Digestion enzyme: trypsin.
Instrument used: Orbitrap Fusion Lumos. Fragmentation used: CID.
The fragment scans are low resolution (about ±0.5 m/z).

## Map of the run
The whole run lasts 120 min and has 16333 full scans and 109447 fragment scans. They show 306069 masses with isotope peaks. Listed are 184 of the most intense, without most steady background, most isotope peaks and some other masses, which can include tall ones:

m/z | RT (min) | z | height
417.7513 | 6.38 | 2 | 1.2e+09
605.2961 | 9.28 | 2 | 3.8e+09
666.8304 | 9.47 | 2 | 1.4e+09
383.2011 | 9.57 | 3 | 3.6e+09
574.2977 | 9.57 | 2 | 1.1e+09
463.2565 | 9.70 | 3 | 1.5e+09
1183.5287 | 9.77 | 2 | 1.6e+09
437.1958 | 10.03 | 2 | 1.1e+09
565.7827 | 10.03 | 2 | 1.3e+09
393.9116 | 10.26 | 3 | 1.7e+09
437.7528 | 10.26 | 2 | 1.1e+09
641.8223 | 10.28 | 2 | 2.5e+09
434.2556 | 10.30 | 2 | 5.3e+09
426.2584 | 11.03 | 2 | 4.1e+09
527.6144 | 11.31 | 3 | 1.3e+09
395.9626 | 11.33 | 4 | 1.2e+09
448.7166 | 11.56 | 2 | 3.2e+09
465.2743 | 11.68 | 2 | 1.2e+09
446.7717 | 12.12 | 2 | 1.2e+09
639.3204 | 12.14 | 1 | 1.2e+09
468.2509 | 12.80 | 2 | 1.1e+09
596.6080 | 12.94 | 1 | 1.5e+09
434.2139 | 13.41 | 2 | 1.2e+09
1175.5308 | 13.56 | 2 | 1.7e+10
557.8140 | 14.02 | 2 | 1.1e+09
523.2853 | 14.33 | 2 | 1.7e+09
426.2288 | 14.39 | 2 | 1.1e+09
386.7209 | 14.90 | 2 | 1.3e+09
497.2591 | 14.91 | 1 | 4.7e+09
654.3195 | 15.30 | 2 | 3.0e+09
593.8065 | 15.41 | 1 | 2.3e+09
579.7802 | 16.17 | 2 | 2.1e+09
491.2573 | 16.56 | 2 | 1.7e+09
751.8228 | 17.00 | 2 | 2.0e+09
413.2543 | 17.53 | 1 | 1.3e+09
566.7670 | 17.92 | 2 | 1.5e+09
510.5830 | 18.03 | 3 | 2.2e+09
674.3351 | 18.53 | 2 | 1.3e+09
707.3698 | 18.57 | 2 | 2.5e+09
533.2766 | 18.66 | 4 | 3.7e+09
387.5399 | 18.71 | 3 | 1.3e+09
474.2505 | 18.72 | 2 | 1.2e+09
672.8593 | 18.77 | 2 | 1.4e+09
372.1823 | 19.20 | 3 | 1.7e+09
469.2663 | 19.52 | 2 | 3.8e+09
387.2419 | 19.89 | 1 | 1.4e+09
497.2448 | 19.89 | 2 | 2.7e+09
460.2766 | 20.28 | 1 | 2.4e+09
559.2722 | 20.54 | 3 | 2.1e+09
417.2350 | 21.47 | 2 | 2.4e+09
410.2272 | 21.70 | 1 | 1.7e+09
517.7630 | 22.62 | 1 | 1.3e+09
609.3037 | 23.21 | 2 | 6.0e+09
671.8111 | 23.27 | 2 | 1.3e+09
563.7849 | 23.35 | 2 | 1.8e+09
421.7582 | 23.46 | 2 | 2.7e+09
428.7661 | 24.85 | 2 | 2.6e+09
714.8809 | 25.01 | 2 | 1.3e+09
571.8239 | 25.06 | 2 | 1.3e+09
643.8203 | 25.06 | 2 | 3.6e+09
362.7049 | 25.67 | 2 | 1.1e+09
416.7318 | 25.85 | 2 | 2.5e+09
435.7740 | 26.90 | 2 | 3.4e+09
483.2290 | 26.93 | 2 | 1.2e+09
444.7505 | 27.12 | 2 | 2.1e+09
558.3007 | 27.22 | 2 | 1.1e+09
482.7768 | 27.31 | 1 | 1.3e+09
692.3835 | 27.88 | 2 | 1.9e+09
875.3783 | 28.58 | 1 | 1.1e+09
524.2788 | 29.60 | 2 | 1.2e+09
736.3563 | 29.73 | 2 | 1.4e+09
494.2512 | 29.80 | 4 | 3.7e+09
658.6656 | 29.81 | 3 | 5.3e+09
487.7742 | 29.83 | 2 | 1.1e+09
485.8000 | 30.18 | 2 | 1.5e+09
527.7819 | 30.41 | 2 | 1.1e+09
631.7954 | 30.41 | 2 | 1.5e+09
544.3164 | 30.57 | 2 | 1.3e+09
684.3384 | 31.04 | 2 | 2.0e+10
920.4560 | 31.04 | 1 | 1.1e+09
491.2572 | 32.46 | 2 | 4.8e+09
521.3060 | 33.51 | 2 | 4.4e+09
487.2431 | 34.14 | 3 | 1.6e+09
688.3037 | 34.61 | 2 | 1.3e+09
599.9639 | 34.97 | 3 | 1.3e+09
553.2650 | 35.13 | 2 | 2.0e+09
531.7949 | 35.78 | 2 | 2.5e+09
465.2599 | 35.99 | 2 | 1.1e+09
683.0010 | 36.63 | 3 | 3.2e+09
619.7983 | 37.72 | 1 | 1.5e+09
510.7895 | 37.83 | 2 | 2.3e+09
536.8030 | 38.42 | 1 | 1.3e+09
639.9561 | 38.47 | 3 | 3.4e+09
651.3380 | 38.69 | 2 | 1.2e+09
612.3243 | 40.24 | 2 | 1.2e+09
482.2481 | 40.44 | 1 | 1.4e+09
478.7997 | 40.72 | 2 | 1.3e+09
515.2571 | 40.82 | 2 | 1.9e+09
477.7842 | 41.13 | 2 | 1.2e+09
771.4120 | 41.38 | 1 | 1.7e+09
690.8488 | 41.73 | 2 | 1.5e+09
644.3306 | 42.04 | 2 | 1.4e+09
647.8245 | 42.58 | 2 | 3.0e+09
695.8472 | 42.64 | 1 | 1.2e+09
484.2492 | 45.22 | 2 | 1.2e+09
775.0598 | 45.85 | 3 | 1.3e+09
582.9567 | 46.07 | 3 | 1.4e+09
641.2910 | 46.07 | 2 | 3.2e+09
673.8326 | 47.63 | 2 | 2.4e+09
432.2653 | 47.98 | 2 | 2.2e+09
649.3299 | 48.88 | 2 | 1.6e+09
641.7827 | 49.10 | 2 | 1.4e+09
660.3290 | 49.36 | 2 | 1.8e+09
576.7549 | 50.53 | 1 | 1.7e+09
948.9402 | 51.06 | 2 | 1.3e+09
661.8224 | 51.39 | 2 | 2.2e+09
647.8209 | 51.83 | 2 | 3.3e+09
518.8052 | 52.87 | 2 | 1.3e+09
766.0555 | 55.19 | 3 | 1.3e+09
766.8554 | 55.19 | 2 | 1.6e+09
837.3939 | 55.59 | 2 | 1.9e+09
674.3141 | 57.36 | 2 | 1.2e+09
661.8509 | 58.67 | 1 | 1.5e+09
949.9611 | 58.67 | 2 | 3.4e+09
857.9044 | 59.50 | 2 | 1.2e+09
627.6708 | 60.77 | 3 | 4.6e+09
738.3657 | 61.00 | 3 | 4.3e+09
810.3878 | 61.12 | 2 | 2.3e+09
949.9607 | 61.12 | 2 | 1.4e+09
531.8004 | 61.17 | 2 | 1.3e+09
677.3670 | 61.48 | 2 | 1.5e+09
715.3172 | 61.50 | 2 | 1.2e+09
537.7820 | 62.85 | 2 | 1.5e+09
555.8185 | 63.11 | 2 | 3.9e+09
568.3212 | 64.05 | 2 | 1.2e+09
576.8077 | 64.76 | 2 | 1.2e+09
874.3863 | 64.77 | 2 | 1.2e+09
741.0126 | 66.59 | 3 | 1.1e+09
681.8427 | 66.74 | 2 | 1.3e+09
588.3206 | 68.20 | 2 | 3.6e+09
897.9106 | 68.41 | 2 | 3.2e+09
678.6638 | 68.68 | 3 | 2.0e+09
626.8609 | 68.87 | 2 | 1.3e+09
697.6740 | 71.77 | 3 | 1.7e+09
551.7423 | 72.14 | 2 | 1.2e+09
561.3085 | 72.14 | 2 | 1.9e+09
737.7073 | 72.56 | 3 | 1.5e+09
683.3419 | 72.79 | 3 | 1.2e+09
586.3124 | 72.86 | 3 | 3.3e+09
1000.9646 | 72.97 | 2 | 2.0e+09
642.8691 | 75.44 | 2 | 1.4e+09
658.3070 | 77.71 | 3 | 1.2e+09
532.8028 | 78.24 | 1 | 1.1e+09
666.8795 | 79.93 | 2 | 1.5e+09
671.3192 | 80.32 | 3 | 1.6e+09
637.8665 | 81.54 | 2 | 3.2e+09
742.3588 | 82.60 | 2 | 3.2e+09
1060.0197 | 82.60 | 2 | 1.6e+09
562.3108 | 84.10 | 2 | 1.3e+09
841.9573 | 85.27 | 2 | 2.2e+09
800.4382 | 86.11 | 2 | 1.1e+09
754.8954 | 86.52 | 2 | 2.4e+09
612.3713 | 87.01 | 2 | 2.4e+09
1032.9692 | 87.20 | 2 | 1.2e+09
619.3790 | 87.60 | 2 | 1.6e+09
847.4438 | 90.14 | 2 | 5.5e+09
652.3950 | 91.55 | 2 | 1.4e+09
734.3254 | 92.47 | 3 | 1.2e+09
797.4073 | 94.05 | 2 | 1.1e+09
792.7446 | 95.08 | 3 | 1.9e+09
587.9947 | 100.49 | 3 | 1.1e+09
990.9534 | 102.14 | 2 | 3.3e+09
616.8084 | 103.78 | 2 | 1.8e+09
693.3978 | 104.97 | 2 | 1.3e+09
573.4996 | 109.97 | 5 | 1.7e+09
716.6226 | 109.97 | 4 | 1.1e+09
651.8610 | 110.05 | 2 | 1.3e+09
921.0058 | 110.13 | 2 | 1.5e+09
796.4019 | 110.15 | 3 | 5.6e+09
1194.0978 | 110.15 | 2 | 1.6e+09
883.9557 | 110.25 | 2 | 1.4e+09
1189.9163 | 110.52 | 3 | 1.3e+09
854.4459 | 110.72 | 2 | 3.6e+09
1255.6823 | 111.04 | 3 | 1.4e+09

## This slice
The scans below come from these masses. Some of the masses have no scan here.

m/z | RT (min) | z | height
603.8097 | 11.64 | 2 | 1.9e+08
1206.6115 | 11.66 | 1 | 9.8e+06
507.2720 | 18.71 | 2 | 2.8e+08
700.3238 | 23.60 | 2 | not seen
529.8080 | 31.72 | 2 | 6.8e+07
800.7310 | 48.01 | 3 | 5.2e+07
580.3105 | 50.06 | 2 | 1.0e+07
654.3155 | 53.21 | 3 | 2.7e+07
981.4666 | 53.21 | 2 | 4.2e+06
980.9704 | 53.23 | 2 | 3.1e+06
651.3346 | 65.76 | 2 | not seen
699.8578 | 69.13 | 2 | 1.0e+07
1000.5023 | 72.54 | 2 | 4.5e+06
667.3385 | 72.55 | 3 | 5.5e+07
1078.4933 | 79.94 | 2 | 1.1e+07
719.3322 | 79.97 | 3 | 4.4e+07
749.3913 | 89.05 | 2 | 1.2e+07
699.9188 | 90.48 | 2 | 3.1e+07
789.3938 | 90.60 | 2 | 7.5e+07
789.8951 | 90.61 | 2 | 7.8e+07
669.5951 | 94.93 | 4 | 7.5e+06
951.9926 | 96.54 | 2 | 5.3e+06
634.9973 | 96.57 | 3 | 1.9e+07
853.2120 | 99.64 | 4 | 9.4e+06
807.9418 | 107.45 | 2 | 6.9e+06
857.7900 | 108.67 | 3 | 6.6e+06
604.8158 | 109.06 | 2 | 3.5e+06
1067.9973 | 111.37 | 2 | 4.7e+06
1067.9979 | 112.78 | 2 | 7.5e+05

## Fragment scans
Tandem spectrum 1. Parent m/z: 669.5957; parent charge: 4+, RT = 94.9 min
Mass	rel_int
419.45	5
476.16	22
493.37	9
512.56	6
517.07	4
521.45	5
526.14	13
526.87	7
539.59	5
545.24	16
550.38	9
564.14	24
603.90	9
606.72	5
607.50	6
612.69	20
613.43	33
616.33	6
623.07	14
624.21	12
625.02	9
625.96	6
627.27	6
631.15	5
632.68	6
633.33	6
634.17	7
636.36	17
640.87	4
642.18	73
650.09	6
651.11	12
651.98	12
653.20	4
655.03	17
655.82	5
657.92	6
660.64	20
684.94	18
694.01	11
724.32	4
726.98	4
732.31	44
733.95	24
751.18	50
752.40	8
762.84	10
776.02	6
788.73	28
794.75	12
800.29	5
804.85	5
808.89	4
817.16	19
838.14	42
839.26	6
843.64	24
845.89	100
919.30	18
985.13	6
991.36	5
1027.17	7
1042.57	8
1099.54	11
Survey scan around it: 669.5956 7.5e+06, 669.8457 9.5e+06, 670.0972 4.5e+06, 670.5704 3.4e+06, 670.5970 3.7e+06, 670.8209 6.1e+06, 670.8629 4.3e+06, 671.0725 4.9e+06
Ion assignments: y4+ at 476.16; y5+ at 623.07; y6+ at 694.01; y7+ at 751.18; y8+ at 838.14; y10+ at 1042.57; y11+ at 1099.54; y12++ at 606.72; b13++ at 732.31; b14++ at 788.73; b15++ at 817.16; b15+++ at 545.24; b16++ at 845.89; b17++ at 919.30; b17+++ at 613.43; b18+++ at 642.18; b19++ at 991.36; b20+++ at 684.94; y8+ M+1 at 839.26
What it could be:
1. HVQGTMRPEVLTNLGGFSGAFSLEK, probability 0.98

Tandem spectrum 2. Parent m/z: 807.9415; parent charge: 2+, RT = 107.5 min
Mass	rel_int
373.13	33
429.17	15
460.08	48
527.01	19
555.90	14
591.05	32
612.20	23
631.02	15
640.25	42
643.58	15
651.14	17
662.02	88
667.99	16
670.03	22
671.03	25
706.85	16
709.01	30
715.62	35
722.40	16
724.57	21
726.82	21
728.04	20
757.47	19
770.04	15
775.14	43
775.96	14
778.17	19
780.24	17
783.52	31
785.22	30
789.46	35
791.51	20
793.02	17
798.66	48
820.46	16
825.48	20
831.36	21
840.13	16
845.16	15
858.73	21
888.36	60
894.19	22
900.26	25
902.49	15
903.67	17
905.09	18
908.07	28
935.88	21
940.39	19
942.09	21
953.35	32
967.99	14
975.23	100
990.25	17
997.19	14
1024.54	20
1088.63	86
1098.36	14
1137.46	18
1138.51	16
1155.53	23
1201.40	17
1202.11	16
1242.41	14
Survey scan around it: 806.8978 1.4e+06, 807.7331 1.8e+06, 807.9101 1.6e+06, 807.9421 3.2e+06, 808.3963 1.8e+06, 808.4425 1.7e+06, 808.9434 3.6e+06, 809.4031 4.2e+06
Ion assignments: y3+ at 373.13; y4+ at 460.08; y5+ at 591.05; y6+ at 662.02; y7+ at 775.14; y8+ at 888.36; y9+ at 975.23; y10+ at 1088.63; y11+ at 1201.40; y13++ at 715.62; b5+ at 527.01; b6+ at 640.25; b9+ at 953.35; b10+ at 1024.54; b11+ at 1155.53; b12+ at 1242.41; b11-H2O+ at 1137.46; a6+ at 612.20; parent-H2O++ at 798.66; y7+ M+1 at 775.96
What it could be:
1. PSTQLLSLLAMSPEK, probability 0.99

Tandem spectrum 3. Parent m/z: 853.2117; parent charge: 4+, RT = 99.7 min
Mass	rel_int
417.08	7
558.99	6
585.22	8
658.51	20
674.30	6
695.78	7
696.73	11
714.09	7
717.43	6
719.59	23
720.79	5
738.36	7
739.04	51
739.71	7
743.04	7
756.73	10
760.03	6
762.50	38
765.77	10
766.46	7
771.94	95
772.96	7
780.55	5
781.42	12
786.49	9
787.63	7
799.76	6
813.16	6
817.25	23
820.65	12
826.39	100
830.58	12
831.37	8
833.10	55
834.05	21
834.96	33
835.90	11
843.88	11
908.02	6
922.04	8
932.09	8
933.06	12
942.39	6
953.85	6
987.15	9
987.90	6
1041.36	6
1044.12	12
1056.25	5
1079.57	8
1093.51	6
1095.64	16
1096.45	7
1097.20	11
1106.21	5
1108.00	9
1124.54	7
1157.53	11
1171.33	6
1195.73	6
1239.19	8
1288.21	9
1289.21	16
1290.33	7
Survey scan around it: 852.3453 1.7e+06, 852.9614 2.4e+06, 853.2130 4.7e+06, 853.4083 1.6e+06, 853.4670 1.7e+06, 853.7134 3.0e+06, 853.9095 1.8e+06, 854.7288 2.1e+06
Ion assignments: y9+ at 1095.64; b7+ at 717.43; b8+ at 830.58; b15++ at 765.77; b20++ at 1044.12; b20+++ at 696.73; b22++ at 1108.00; b22+++ at 739.04; b23++ at 1157.53; b24++ at 1239.19; b24+++ at 826.39; y9+ M+1 at 1096.45
What it could be:
1. RTTVTSALPYAN[Deamidated]GPVHIGHLAGVYVPADIYVR via the M+1 peak, probability 0.85

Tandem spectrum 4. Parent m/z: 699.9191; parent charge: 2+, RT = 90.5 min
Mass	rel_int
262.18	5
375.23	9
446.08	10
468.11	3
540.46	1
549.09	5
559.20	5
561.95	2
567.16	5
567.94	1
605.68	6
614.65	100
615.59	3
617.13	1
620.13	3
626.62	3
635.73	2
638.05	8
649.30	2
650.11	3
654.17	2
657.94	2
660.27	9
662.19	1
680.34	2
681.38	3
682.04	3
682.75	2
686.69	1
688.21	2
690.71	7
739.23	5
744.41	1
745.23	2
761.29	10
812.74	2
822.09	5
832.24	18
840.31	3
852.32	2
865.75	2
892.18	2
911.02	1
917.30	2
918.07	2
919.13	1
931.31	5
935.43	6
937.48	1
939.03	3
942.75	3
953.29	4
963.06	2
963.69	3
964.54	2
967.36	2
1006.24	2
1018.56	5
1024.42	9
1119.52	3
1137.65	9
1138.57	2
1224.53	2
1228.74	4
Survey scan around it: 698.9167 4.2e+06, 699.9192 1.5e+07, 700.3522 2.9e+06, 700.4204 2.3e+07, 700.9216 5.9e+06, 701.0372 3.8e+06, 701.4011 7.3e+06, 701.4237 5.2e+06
Ion assignments: y2+ at 262.18; y3+ at 375.23; y4+ at 446.08; y5+ at 559.20; y6+ at 660.27; y7+ at 761.29; y8+ at 832.24; y9+ at 931.31; y10+ at 1018.56; y12+ at 1228.74; y12++ at 614.65; b5+ at 468.11; b6+ at 567.16; b7+ at 638.05; b8+ at 739.23; b9+ at 840.31; b10+ at 953.29; b11+ at 1024.42; b12+ at 1137.65; b6-H2O+ at 549.09; b7-H2O+ at 620.13; b10-H2O+ at 935.43; b12-H2O+ at 1119.52; parent-H2O++ at 690.71; b12+ M+1 at 1138.57
What it could be:
1. GIPLSVATTIAISR, probability 0.99

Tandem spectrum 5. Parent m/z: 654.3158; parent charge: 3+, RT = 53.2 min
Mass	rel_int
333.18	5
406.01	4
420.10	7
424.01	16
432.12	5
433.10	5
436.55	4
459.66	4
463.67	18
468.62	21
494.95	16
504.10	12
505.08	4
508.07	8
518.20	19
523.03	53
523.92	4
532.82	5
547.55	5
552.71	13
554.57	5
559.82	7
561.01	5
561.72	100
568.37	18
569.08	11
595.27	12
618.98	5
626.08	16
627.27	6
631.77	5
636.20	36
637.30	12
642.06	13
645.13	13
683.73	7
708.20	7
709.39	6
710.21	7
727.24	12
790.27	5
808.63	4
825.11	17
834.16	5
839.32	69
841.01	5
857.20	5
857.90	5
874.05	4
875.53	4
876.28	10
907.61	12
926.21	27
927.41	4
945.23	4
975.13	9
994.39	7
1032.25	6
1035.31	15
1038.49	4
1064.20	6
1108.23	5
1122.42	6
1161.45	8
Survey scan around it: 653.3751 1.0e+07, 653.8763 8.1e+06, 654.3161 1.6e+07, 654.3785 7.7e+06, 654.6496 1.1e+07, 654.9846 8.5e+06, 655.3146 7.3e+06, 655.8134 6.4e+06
Ion assignments: y4+ at 508.07; y5+ at 595.27; y6+ at 710.21; y7+ at 825.11; y8+ at 926.21; y8++ at 463.67; y10+ at 1122.42; y10++ at 561.72; b7+ at 708.20; b8+ at 839.32; b9++ at 468.62; b10+ at 1035.31; b10++ at 518.20; b11++ at 569.08; b12++ at 626.08; b13++ at 683.73; b14++ at 727.24; b16++ at 857.20; b17++ at 907.61; y9-H2O++ at 504.10; y10-H2O++ at 552.71; y8+ M+1 at 927.41
What it could be:
1. SGVHVEVMPVTDDSPYTK, probability 0.99

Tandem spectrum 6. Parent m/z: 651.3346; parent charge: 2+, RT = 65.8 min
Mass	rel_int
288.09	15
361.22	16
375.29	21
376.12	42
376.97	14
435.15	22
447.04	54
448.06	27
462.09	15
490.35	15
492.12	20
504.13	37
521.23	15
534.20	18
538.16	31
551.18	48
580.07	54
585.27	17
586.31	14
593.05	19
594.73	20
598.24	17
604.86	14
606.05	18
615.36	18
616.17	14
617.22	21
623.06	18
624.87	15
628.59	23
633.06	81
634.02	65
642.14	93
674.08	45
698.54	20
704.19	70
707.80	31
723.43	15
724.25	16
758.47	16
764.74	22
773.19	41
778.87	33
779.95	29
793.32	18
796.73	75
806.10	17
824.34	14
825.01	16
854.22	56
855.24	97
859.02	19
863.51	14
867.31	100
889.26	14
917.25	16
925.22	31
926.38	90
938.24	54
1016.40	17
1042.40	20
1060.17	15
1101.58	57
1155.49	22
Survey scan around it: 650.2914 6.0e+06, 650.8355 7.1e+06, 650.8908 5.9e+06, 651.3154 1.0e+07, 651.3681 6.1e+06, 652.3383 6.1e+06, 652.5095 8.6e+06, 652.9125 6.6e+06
Ion assignments: y3+ at 375.29; y4+ at 504.13; y5+ at 617.22; y6+ at 704.19; y7+ at 867.31; y8+ at 938.24; y9+ at 1101.58; y9++ at 551.18; y10++ at 594.73; b4+ at 435.15; b5+ at 598.24; b9+ at 1042.40; b10+ at 1155.49; parent-H2O++ at 642.14
What it could be:
1. ISYAYSLEDLK, probability 0.99

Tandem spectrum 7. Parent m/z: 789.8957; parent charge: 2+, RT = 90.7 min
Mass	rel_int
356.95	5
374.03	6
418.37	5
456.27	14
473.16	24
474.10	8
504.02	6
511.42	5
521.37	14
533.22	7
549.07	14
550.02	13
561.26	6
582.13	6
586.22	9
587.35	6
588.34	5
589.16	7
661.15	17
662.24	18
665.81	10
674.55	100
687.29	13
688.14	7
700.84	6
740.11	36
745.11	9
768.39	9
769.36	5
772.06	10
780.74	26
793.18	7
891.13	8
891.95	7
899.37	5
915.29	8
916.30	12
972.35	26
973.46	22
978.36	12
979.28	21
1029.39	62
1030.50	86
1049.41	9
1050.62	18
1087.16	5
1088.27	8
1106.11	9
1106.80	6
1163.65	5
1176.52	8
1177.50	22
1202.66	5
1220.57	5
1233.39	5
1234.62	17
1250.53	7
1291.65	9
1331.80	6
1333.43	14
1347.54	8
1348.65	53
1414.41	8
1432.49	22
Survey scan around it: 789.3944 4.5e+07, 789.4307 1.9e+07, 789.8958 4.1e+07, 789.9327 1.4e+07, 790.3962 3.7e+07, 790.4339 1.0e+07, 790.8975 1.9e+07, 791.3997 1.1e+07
Ion assignments: y7+ at 916.30; y9+ at 1030.50; y10+ at 1177.50; y11+ at 1234.62; y12+ at 1291.65; y13+ at 1348.65; y13++ at 674.55; y14++ at 740.11; b6+ at 549.07; b9+ at 891.13; b12+ at 1220.57; b13+ at 1333.43; b14+ at 1432.49; y4-H2O+ at 456.27; y7-NH3+ at 899.37; a5+ at 374.03; parent-H2O++ at 780.74
What it could be:
1. VMGGGFGGC[Nethylmaleimide]TIN[Deamidated]LVK, probability 0.85
2. VMGGGFGGC[Nethylmaleimide]TINLVK via the M+1 peak, probability 0.05
The 1 Da shift has two readings: isotope or deamidation.

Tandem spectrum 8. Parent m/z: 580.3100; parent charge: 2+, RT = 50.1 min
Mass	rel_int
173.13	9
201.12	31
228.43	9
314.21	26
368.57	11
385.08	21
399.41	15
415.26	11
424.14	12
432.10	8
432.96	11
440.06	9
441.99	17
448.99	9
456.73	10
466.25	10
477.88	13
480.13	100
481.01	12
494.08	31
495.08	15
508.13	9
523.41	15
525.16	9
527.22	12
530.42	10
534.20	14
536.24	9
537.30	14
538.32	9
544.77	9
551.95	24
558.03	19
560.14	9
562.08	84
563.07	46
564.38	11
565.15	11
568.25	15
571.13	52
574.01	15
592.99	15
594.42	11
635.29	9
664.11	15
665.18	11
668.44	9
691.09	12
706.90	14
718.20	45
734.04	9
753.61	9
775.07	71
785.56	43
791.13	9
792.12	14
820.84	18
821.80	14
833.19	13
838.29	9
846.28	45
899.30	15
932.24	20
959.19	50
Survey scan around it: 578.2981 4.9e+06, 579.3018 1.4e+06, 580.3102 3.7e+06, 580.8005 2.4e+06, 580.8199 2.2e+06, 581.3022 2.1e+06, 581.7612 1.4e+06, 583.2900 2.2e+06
Ion assignments: y6+ at 718.20; y7+ at 775.07; y8+ at 846.28; y9+ at 959.19; y9++ at 480.13; b2+ at 201.12; b3+ at 314.21; b4+ at 385.08; b5+ at 441.99; b5-H2O+ at 424.14; a2+ at 173.13; parent-H2O++ at 571.13
What it could be:
1. TVLAGPDMLSR, probability 0.60

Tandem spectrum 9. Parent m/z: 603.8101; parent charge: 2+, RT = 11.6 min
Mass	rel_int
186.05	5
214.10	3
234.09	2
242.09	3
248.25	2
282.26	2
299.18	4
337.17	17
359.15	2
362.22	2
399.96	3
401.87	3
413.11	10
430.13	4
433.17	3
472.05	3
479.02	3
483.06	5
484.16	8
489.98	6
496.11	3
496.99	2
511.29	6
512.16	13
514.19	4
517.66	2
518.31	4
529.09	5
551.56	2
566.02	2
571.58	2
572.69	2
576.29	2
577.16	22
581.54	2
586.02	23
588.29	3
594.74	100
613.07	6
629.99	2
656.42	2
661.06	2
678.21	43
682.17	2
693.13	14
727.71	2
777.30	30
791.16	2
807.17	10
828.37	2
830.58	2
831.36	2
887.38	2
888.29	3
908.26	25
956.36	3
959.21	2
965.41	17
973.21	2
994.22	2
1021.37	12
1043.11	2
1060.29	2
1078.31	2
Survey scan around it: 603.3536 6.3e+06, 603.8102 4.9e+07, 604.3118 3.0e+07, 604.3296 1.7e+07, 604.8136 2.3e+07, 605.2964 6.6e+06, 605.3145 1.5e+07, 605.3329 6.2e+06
Ion assignments: y4+ at 433.17; y6+ at 693.13; y7+ at 807.17; y8+ at 908.26; y9+ at 1021.37; y9++ at 511.29; b2+ at 186.05; b3+ at 299.18; b4+ at 399.96; b5+ at 514.19; b5-H2O+ at 496.11; parent-H2O++ at 594.74
What it could be:
1. GQITNPYGQTK, probability 0.95

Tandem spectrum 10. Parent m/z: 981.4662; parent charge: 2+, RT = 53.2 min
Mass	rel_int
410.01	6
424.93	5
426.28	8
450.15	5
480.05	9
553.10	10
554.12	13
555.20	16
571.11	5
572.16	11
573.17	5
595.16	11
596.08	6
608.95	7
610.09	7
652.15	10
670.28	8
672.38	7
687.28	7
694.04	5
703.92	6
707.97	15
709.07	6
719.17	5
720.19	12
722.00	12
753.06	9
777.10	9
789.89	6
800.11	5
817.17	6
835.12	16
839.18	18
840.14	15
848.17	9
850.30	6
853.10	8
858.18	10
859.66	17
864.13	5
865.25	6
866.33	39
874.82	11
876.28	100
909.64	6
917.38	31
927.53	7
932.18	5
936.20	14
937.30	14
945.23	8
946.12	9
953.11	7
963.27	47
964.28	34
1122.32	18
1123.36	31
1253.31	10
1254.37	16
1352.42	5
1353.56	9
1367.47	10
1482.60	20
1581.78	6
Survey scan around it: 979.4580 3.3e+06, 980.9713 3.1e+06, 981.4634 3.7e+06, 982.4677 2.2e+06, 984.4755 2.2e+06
Ion assignments: y5+ at 595.16; y10+ at 1122.32; y11+ at 1253.31; y12+ at 1352.42; b5+ at 480.05; b8+ at 839.18; b9+ at 936.20; y15-H2O++ at 850.30; y5+ M+1 at 596.08
What it could be:
1. SGVHVEVMPVTDDSPYTK via the M+1 peak, probability 0.35

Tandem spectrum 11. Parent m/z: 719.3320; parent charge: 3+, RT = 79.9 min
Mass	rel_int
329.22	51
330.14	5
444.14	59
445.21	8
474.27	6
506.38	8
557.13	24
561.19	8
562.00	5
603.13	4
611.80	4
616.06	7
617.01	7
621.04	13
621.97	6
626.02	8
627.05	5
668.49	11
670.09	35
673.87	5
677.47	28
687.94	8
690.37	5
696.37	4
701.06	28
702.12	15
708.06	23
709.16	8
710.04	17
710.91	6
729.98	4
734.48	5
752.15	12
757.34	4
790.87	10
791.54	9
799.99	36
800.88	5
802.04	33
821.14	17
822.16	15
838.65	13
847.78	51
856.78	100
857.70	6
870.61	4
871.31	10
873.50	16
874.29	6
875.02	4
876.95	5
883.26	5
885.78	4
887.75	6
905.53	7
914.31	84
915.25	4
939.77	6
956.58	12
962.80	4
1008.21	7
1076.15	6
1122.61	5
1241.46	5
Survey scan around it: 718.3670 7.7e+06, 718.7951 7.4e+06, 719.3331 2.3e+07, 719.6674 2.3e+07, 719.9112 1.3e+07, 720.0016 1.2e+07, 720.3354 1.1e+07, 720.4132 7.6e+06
Ion assignments: y3+ at 329.22; y4+ at 444.14; y5+ at 557.13; y7+ at 802.04; b6+ at 752.15; b11+ at 1241.46; b12++ at 677.47; b14++ at 799.99; b15++ at 856.78; b16++ at 914.31; b17++ at 962.80; b15-H2O++ at 847.78; b11++ or b5-H2O+ at 621.04; b14-H2O++ or b14-NH3++ at 791.54; y4+ M+1 at 445.21
What it could be:
1. HNNWSITTDDGINMLDPGR, probability 0.90

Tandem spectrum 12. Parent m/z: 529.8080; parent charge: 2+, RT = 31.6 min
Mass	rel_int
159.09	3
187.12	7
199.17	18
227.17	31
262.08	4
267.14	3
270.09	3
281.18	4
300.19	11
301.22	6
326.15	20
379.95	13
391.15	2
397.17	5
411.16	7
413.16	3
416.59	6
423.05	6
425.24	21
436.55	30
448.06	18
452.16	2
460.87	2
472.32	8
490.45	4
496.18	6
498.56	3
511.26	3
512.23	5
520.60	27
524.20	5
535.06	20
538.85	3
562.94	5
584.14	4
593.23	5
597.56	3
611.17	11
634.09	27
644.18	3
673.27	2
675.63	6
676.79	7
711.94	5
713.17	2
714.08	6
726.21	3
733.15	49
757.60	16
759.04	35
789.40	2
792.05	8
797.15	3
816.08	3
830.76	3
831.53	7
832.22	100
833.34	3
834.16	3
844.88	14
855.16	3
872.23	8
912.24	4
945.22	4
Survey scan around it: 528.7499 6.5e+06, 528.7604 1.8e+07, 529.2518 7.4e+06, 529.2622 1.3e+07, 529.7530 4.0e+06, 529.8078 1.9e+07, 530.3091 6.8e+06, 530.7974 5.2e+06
Ion assignments: y2+ at 262.08; y3+ at 391.15; y4+ at 448.06; y5+ at 535.06; y6+ at 634.09; y7+ at 733.15; y8+ at 832.22; y9+ at 945.22; b2+ at 227.17; b3+ at 326.15; b4+ at 425.24; b5+ at 524.20; b6+ at 611.17; b9+ at 912.24; b6-H2O+ at 593.23; a2+ at 199.17; a4+ at 397.17; parent-H2O++ at 520.60; y8+ M+1 at 833.34
What it could be:
1. ILVVVSGEDK, probability 0.99

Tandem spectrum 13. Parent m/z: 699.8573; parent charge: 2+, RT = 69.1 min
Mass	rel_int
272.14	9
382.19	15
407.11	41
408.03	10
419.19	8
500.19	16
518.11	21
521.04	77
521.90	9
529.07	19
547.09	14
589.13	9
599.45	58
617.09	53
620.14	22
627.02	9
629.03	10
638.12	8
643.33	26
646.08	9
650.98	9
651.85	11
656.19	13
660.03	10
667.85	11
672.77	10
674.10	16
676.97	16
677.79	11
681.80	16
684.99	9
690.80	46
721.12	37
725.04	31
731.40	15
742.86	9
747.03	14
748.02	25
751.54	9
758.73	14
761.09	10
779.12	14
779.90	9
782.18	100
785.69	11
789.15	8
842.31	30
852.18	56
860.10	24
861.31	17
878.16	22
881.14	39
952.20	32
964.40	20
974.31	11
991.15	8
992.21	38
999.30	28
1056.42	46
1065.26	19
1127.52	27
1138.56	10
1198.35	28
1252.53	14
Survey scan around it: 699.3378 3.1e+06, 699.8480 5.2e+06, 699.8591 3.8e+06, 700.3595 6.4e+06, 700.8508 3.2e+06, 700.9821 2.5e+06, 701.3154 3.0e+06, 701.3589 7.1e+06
Ion assignments: y3+ at 407.11; y4+ at 521.04; y5+ at 620.14; y6+ at 721.12; y7+ at 852.18; y8+ at 999.30; y8++ at 500.19; y9+ at 1056.42; y10+ at 1127.52; y11+ at 1198.35; y11++ at 599.45; y12++ at 656.19; b3+ at 272.14; b6+ at 547.09; b8+ at 779.12; b9+ at 878.16; b10+ at 992.21; b12+ at 1252.53; b6-H2O+ at 529.07; b7-H2O+ at 660.03; b8-H2O+ at 761.09; b9-H2O+ at 860.10; b10-H2O+ at 974.31; parent-H2O++ at 690.80; y3+ M+1 at 408.03; y4+ M+1 at 521.90
What it could be:
1. SIAAGFMTVNPYK, probability 0.99

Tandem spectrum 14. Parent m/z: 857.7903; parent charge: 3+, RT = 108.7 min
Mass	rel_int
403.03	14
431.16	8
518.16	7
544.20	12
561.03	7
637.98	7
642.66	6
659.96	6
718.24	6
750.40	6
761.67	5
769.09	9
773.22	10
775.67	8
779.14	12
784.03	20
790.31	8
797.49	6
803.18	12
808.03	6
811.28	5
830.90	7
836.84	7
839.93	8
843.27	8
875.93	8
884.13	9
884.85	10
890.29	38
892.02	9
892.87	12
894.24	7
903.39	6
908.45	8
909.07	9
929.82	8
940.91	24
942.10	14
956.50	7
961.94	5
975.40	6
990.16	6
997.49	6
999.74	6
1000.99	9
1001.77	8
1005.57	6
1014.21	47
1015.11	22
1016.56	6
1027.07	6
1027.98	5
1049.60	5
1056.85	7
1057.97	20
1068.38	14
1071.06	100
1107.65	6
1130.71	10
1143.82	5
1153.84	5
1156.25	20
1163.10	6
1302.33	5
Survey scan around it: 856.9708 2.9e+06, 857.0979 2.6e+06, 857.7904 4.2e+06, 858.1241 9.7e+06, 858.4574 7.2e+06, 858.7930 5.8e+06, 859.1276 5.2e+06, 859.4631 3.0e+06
Ion assignments: y7+ at 773.22; y14++ at 784.03; y16++ at 890.29; y17++ at 940.91; y19++ at 1071.06; y21++ at 1156.25; b4+ at 431.16; b5+ at 544.20; b14++ at 779.14; b15++ at 843.27; b17++ at 956.50; y9-NH3+ at 997.49; a4+ at 403.03; y18++ or y9+ at 1014.21
What it could be:
1. YPGIIFTPDREPGNQILEVSGLR, probability 0.90

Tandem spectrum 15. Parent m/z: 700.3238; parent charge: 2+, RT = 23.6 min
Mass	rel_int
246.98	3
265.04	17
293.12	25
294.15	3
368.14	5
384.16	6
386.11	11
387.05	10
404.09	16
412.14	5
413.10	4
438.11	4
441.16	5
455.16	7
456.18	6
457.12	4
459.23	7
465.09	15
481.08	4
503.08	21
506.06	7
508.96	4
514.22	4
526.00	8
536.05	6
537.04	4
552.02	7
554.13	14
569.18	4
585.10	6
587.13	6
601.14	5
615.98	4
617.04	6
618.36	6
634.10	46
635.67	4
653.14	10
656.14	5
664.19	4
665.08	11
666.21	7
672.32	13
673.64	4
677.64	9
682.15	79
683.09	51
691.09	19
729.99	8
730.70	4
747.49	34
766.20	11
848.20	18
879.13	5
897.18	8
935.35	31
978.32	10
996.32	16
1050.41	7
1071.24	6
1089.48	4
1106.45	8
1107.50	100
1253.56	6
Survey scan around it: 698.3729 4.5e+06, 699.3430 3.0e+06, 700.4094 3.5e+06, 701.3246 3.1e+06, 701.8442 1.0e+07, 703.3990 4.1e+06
Ion assignments: y3+ at 404.09; y4+ at 503.08; y5+ at 634.10; y6+ at 747.49; y7+ at 848.20; y8+ at 935.35; y9+ at 1050.41; y9++ at 526.00; y10+ at 1107.50; y10++ at 554.13; b2+ at 293.12; b4+ at 465.09; b5+ at 552.02; b6+ at 653.14; b7+ at 766.20; b8+ at 897.18; b9+ at 996.32; b11+ at 1253.56; y3-H2O+ at 386.11; y10-H2O+ at 1089.48; b8-H2O+ at 879.13; b9-H2O+ at 978.32; b10-H2O+ at 1106.45; a2+ at 265.04; parent-H2O++ at 691.09
What it could be:
1. YEGDSTIMVQEK, probability 0.99

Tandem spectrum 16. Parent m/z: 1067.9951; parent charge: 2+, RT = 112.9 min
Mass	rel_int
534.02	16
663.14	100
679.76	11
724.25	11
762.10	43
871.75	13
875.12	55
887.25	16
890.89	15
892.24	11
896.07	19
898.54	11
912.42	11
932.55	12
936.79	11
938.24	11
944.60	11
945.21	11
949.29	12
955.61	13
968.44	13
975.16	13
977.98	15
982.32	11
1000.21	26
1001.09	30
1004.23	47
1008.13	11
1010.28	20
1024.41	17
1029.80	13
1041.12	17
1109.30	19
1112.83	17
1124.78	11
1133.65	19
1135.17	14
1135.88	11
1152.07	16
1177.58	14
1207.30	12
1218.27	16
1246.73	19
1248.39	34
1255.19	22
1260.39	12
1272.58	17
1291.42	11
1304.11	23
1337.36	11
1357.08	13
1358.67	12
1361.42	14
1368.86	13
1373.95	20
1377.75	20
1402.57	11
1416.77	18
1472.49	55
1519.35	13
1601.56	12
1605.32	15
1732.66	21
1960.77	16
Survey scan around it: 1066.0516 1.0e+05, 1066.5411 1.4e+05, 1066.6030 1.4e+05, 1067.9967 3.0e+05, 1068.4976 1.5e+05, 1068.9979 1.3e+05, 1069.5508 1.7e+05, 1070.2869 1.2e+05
Ion assignments: y4+ at 534.02; y5+ at 663.14; y6+ at 762.10; y7+ at 875.12; y8+ at 1004.23; y9+ at 1135.17; y10+ at 1248.39; b8+ at 887.25; b9+ at 1000.21; b11+ at 1260.39; b13+ at 1472.49; b14+ at 1601.56; b15+ at 1732.66; b17+ at 1960.77; b9-H2O+ at 982.32
What it could be:
1. ADLVDDEELMELVEMEVR, probability 0.99

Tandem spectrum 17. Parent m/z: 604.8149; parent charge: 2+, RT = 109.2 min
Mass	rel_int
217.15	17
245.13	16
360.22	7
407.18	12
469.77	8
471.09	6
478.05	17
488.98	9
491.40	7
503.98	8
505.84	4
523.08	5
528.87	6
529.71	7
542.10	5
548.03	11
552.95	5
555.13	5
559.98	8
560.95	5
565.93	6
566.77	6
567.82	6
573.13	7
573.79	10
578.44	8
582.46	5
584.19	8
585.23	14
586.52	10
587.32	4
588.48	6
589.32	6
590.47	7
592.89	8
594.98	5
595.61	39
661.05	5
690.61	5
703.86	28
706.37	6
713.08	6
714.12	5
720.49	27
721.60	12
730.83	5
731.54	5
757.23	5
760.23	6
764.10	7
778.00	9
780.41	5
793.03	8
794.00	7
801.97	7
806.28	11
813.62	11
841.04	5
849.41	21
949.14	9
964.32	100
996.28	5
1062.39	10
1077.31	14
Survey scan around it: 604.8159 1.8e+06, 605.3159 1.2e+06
Ion assignments: y3+ at 407.18; y4+ at 478.05; y6+ at 720.49; y7+ at 849.41; y8+ at 964.32; y9+ at 1077.31; b2+ at 245.13; b4+ at 488.98; b8+ at 949.14; b9+ at 1062.39; y5-H2O+ at 589.32; b4-H2O+ at 471.09; b5-H2O+ at 584.19; b6-H2O+ at 713.08; a2+ at 217.15; parent-H2O++ at 595.61; y6+ M+1 at 721.60
What it could be:
1. MLDELEAFLK, probability 0.99

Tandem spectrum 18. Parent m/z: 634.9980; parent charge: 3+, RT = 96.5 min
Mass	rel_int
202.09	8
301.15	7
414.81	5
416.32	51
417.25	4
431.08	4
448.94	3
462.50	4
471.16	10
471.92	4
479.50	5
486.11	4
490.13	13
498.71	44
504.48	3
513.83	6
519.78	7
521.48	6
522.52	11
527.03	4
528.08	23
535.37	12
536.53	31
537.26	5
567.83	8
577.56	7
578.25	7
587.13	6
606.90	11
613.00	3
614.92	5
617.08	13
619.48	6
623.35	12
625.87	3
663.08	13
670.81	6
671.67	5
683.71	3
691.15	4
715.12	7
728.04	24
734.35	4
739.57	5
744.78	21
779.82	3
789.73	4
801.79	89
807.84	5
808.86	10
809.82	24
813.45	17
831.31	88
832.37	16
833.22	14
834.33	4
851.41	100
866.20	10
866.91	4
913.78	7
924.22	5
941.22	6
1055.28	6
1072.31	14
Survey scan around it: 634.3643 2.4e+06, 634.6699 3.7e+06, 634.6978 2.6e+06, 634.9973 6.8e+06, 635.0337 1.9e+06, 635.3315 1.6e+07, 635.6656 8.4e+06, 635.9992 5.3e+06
Ion assignments: y5+ at 587.13; y6+ at 734.35; y7+ at 831.31; y7++ at 416.32; y10++ at 606.90; y12++ at 744.78; y13++ at 801.79; y14++ at 851.41; b2+ at 202.09; b3+ at 301.15; b5+ at 578.25; b6+ at 691.15; b8++ at 471.16; b9+ at 1072.31; b9++ at 536.53; b13++ at 779.82; y7-H2O+ at 813.45; b9-H2O++ or b9-NH3++ at 528.08; y7+ M+1 at 832.37
What it could be:
1. SNVNYIHLMPFLETPK, probability 0.99

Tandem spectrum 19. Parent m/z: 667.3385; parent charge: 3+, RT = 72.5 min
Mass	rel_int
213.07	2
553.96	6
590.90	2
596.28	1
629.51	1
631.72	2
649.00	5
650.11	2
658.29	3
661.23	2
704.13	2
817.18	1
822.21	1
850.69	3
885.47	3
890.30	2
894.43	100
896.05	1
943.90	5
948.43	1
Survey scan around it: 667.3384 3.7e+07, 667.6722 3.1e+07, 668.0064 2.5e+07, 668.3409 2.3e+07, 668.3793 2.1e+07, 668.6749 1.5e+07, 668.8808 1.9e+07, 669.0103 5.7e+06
Ion assignments: y6+ at 704.13; y15++ at 850.69; y16++ at 894.43; y17++ at 943.90; b2+ at 213.07; b12++ at 649.00; y16-H2O++ at 885.47
What it could be:
1. IVSGDTDNHLMLVDLTEK, probability 0.90

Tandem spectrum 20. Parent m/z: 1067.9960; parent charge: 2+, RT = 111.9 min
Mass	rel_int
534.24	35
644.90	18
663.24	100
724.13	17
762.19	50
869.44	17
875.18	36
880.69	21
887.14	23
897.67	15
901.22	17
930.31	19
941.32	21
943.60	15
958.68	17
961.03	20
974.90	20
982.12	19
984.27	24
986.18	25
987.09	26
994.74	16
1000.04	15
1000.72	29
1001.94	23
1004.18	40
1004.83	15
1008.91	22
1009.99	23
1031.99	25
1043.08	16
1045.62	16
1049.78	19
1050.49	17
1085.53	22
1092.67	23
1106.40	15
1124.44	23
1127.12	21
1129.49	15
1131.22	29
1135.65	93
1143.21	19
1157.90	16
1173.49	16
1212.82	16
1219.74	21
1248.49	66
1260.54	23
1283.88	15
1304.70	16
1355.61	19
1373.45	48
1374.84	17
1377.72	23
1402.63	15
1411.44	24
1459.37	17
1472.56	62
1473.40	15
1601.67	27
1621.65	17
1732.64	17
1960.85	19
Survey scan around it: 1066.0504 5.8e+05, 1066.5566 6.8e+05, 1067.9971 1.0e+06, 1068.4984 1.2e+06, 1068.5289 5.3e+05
Same precursor as scan 16. Shared peaks include that scan's b17+, y4+, y5+, y6+, y7+, y8+, y9+ and y10+.
Ion assignments: y4+ at 534.24; y5+ at 663.24; y6+ at 762.19; y7+ at 875.18; y8+ at 1004.18; y9+ at 1135.65; y10+ at 1248.49; y11+ at 1377.72; y13+ at 1621.65; y16++ at 974.90; b8+ at 887.14; b10+ at 1131.22; b11+ at 1260.54; b12+ at 1373.45; b13+ at 1472.56; b14+ at 1601.67; b15+ at 1732.64; b17+ at 1960.85; b12-H2O+ at 1355.61; b13+ M+1 at 1473.40
What it could be:
1. ADLVDDEELMELVEMEVR, probability 0.99

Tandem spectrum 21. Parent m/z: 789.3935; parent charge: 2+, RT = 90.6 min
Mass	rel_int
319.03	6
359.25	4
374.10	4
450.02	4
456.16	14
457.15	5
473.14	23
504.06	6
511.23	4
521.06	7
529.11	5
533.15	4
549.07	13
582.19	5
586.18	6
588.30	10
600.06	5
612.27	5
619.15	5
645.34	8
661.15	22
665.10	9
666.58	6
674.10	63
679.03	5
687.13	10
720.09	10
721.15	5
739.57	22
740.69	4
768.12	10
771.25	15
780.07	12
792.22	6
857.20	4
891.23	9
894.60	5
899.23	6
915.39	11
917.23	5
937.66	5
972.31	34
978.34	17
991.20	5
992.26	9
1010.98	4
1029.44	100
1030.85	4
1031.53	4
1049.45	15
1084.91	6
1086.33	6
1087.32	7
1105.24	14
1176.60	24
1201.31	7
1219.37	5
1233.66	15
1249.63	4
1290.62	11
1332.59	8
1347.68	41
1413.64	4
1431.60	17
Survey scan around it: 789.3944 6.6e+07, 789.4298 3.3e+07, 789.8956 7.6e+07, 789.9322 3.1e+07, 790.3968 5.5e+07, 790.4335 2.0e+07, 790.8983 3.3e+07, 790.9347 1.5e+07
Against scan 7, the neutral mass is about 1.00 Da lighter. Recurring here: that scan's b6+, b9+ and y13++.
Ion assignments: y3+ at 359.25; y4+ at 473.14; y5+ at 586.18; y6+ at 687.13; y7+ at 915.39; y8+ at 972.31; y9+ at 1029.44; y10+ at 1176.60; y11+ at 1233.66; y12+ at 1290.62; y13+ at 1347.68; y13++ at 674.10; b6+ at 549.07; b9+ at 891.23; b10+ at 992.26; b11+ at 1105.24; b12+ at 1219.37; b13+ at 1332.59; b14+ at 1431.60; y4-NH3+ at 456.16; b7-H2O+ at 588.30; b11-H2O+ at 1087.32; b12-H2O+ at 1201.31; b14-H2O+ at 1413.64; a5+ at 374.10; a6+ at 521.06; parent-H2O++ at 780.07; y4-NH3+ M+1 at 457.15
What it could be:
1. VMGGGFGGC[Nethylmaleimide]TINLVK, probability 0.99

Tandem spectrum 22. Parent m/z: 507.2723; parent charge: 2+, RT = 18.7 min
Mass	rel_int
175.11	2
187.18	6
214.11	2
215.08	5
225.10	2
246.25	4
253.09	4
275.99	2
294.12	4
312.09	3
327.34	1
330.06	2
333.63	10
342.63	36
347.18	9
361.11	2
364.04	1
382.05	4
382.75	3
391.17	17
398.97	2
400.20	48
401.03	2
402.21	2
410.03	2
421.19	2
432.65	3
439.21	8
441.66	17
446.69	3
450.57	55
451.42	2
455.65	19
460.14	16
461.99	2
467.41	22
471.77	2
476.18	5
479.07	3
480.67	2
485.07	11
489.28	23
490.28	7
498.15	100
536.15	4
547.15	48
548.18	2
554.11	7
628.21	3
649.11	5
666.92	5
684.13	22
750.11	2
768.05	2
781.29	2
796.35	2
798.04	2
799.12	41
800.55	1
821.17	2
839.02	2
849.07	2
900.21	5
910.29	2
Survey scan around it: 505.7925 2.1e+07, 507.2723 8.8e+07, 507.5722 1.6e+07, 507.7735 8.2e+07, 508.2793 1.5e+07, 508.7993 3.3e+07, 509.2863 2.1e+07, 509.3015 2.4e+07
Ion assignments: y1+ at 175.11; y3+ at 347.18; y4+ at 460.14; y5+ at 547.15; y6+ at 684.13; y6++ at 342.63; y7+ at 799.12; y7++ at 400.20; y8+ at 900.21; y8++ at 450.57; b2+ at 215.08; b5+ at 554.11; b7+ at 768.05; y6-H2O++ at 333.63; y7-H2O+ at 781.29; y7-H2O++ at 391.17; y8-H2O++ at 441.66; b3-H2O+ at 312.09; b5-H2O+ at 536.15; b6-H2O+ at 649.11; b8-H2O+ at 821.17; a2+ at 187.18; parent-H2O++ at 498.15; y5+ M+1 at 548.18
What it could be:
1. ITDHSITAR, probability 0.99

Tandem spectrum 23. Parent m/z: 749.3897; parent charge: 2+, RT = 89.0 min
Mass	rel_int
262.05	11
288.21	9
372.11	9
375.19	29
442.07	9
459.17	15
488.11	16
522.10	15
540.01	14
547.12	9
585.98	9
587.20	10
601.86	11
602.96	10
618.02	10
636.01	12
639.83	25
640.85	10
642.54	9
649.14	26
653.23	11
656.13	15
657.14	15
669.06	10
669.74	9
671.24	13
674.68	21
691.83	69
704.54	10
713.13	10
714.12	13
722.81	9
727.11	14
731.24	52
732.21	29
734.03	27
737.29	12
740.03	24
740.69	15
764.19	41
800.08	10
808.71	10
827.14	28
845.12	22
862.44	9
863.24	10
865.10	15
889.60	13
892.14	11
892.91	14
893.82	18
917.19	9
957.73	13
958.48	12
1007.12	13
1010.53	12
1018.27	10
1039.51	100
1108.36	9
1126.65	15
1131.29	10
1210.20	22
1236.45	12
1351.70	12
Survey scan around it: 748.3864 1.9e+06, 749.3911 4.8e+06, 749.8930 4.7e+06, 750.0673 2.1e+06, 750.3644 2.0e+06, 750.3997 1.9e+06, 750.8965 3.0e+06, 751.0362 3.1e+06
Ion assignments: y2+ at 262.05; y3+ at 375.19; y4+ at 488.11; y9+ at 1039.51; y10+ at 1126.65; b4+ at 372.11; b5+ at 459.17; b7+ at 671.24; b10+ at 1010.53; b12+ at 1236.45; b13+ at 1351.70; b5-NH3+ at 442.07; b7-H2O+ at 653.23
What it could be:
1. SLGNSPDPLELIDK, probability 0.98

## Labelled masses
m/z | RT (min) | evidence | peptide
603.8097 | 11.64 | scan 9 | GQITNPYGQTK
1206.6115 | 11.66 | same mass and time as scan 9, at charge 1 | GQITNPYGQTK
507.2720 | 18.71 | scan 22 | ITDHSITAR
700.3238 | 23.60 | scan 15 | YEGDSTIMVQEK
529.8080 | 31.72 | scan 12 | ILVVVSGEDK
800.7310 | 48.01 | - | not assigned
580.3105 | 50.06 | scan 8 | TVLAGPDMLSR (uncertain)
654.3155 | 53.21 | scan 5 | SGVHVEVMPVTDDSPYTK
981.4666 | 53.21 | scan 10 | SGVHVEVMPVTDDSPYTK via the M+1 peak (only a guess)
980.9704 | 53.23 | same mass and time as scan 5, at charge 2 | SGVHVEVMPVTDDSPYTK
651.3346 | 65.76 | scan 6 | ISYAYSLEDLK
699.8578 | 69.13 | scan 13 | SIAAGFMTVNPYK
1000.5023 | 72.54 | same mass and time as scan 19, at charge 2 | IVSGDTDNHLMLVDLTEK
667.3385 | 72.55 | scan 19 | IVSGDTDNHLMLVDLTEK
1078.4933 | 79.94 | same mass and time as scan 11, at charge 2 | HNNWSITTDDGINMLDPGR
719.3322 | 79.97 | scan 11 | HNNWSITTDDGINMLDPGR
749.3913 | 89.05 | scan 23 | SLGNSPDPLELIDK
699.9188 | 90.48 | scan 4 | GIPLSVATTIAISR
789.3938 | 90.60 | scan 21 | VMGGGFGGC[Nethylmaleimide]TINLVK
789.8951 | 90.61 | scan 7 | VMGGGFGGC[Nethylmaleimide]TIN[Deamidated]LVK
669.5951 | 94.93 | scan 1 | HVQGTMRPEVLTNLGGFSGAFSLEK
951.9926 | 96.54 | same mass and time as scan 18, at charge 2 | SNVNYIHLMPFLETPK
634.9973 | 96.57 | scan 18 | SNVNYIHLMPFLETPK
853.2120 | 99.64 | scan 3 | RTTVTSALPYAN[Deamidated]GPVHIGHLAGVYVPADIYVR via the M+1 peak
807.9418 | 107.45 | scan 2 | PSTQLLSLLAMSPEK
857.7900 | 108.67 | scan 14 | YPGIIFTPDREPGNQILEVSGLR
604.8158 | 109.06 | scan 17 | MLDELEAFLK
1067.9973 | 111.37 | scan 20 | ADLVDDEELMELVEMEVR
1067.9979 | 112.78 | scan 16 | ADLVDDEELMELVEMEVR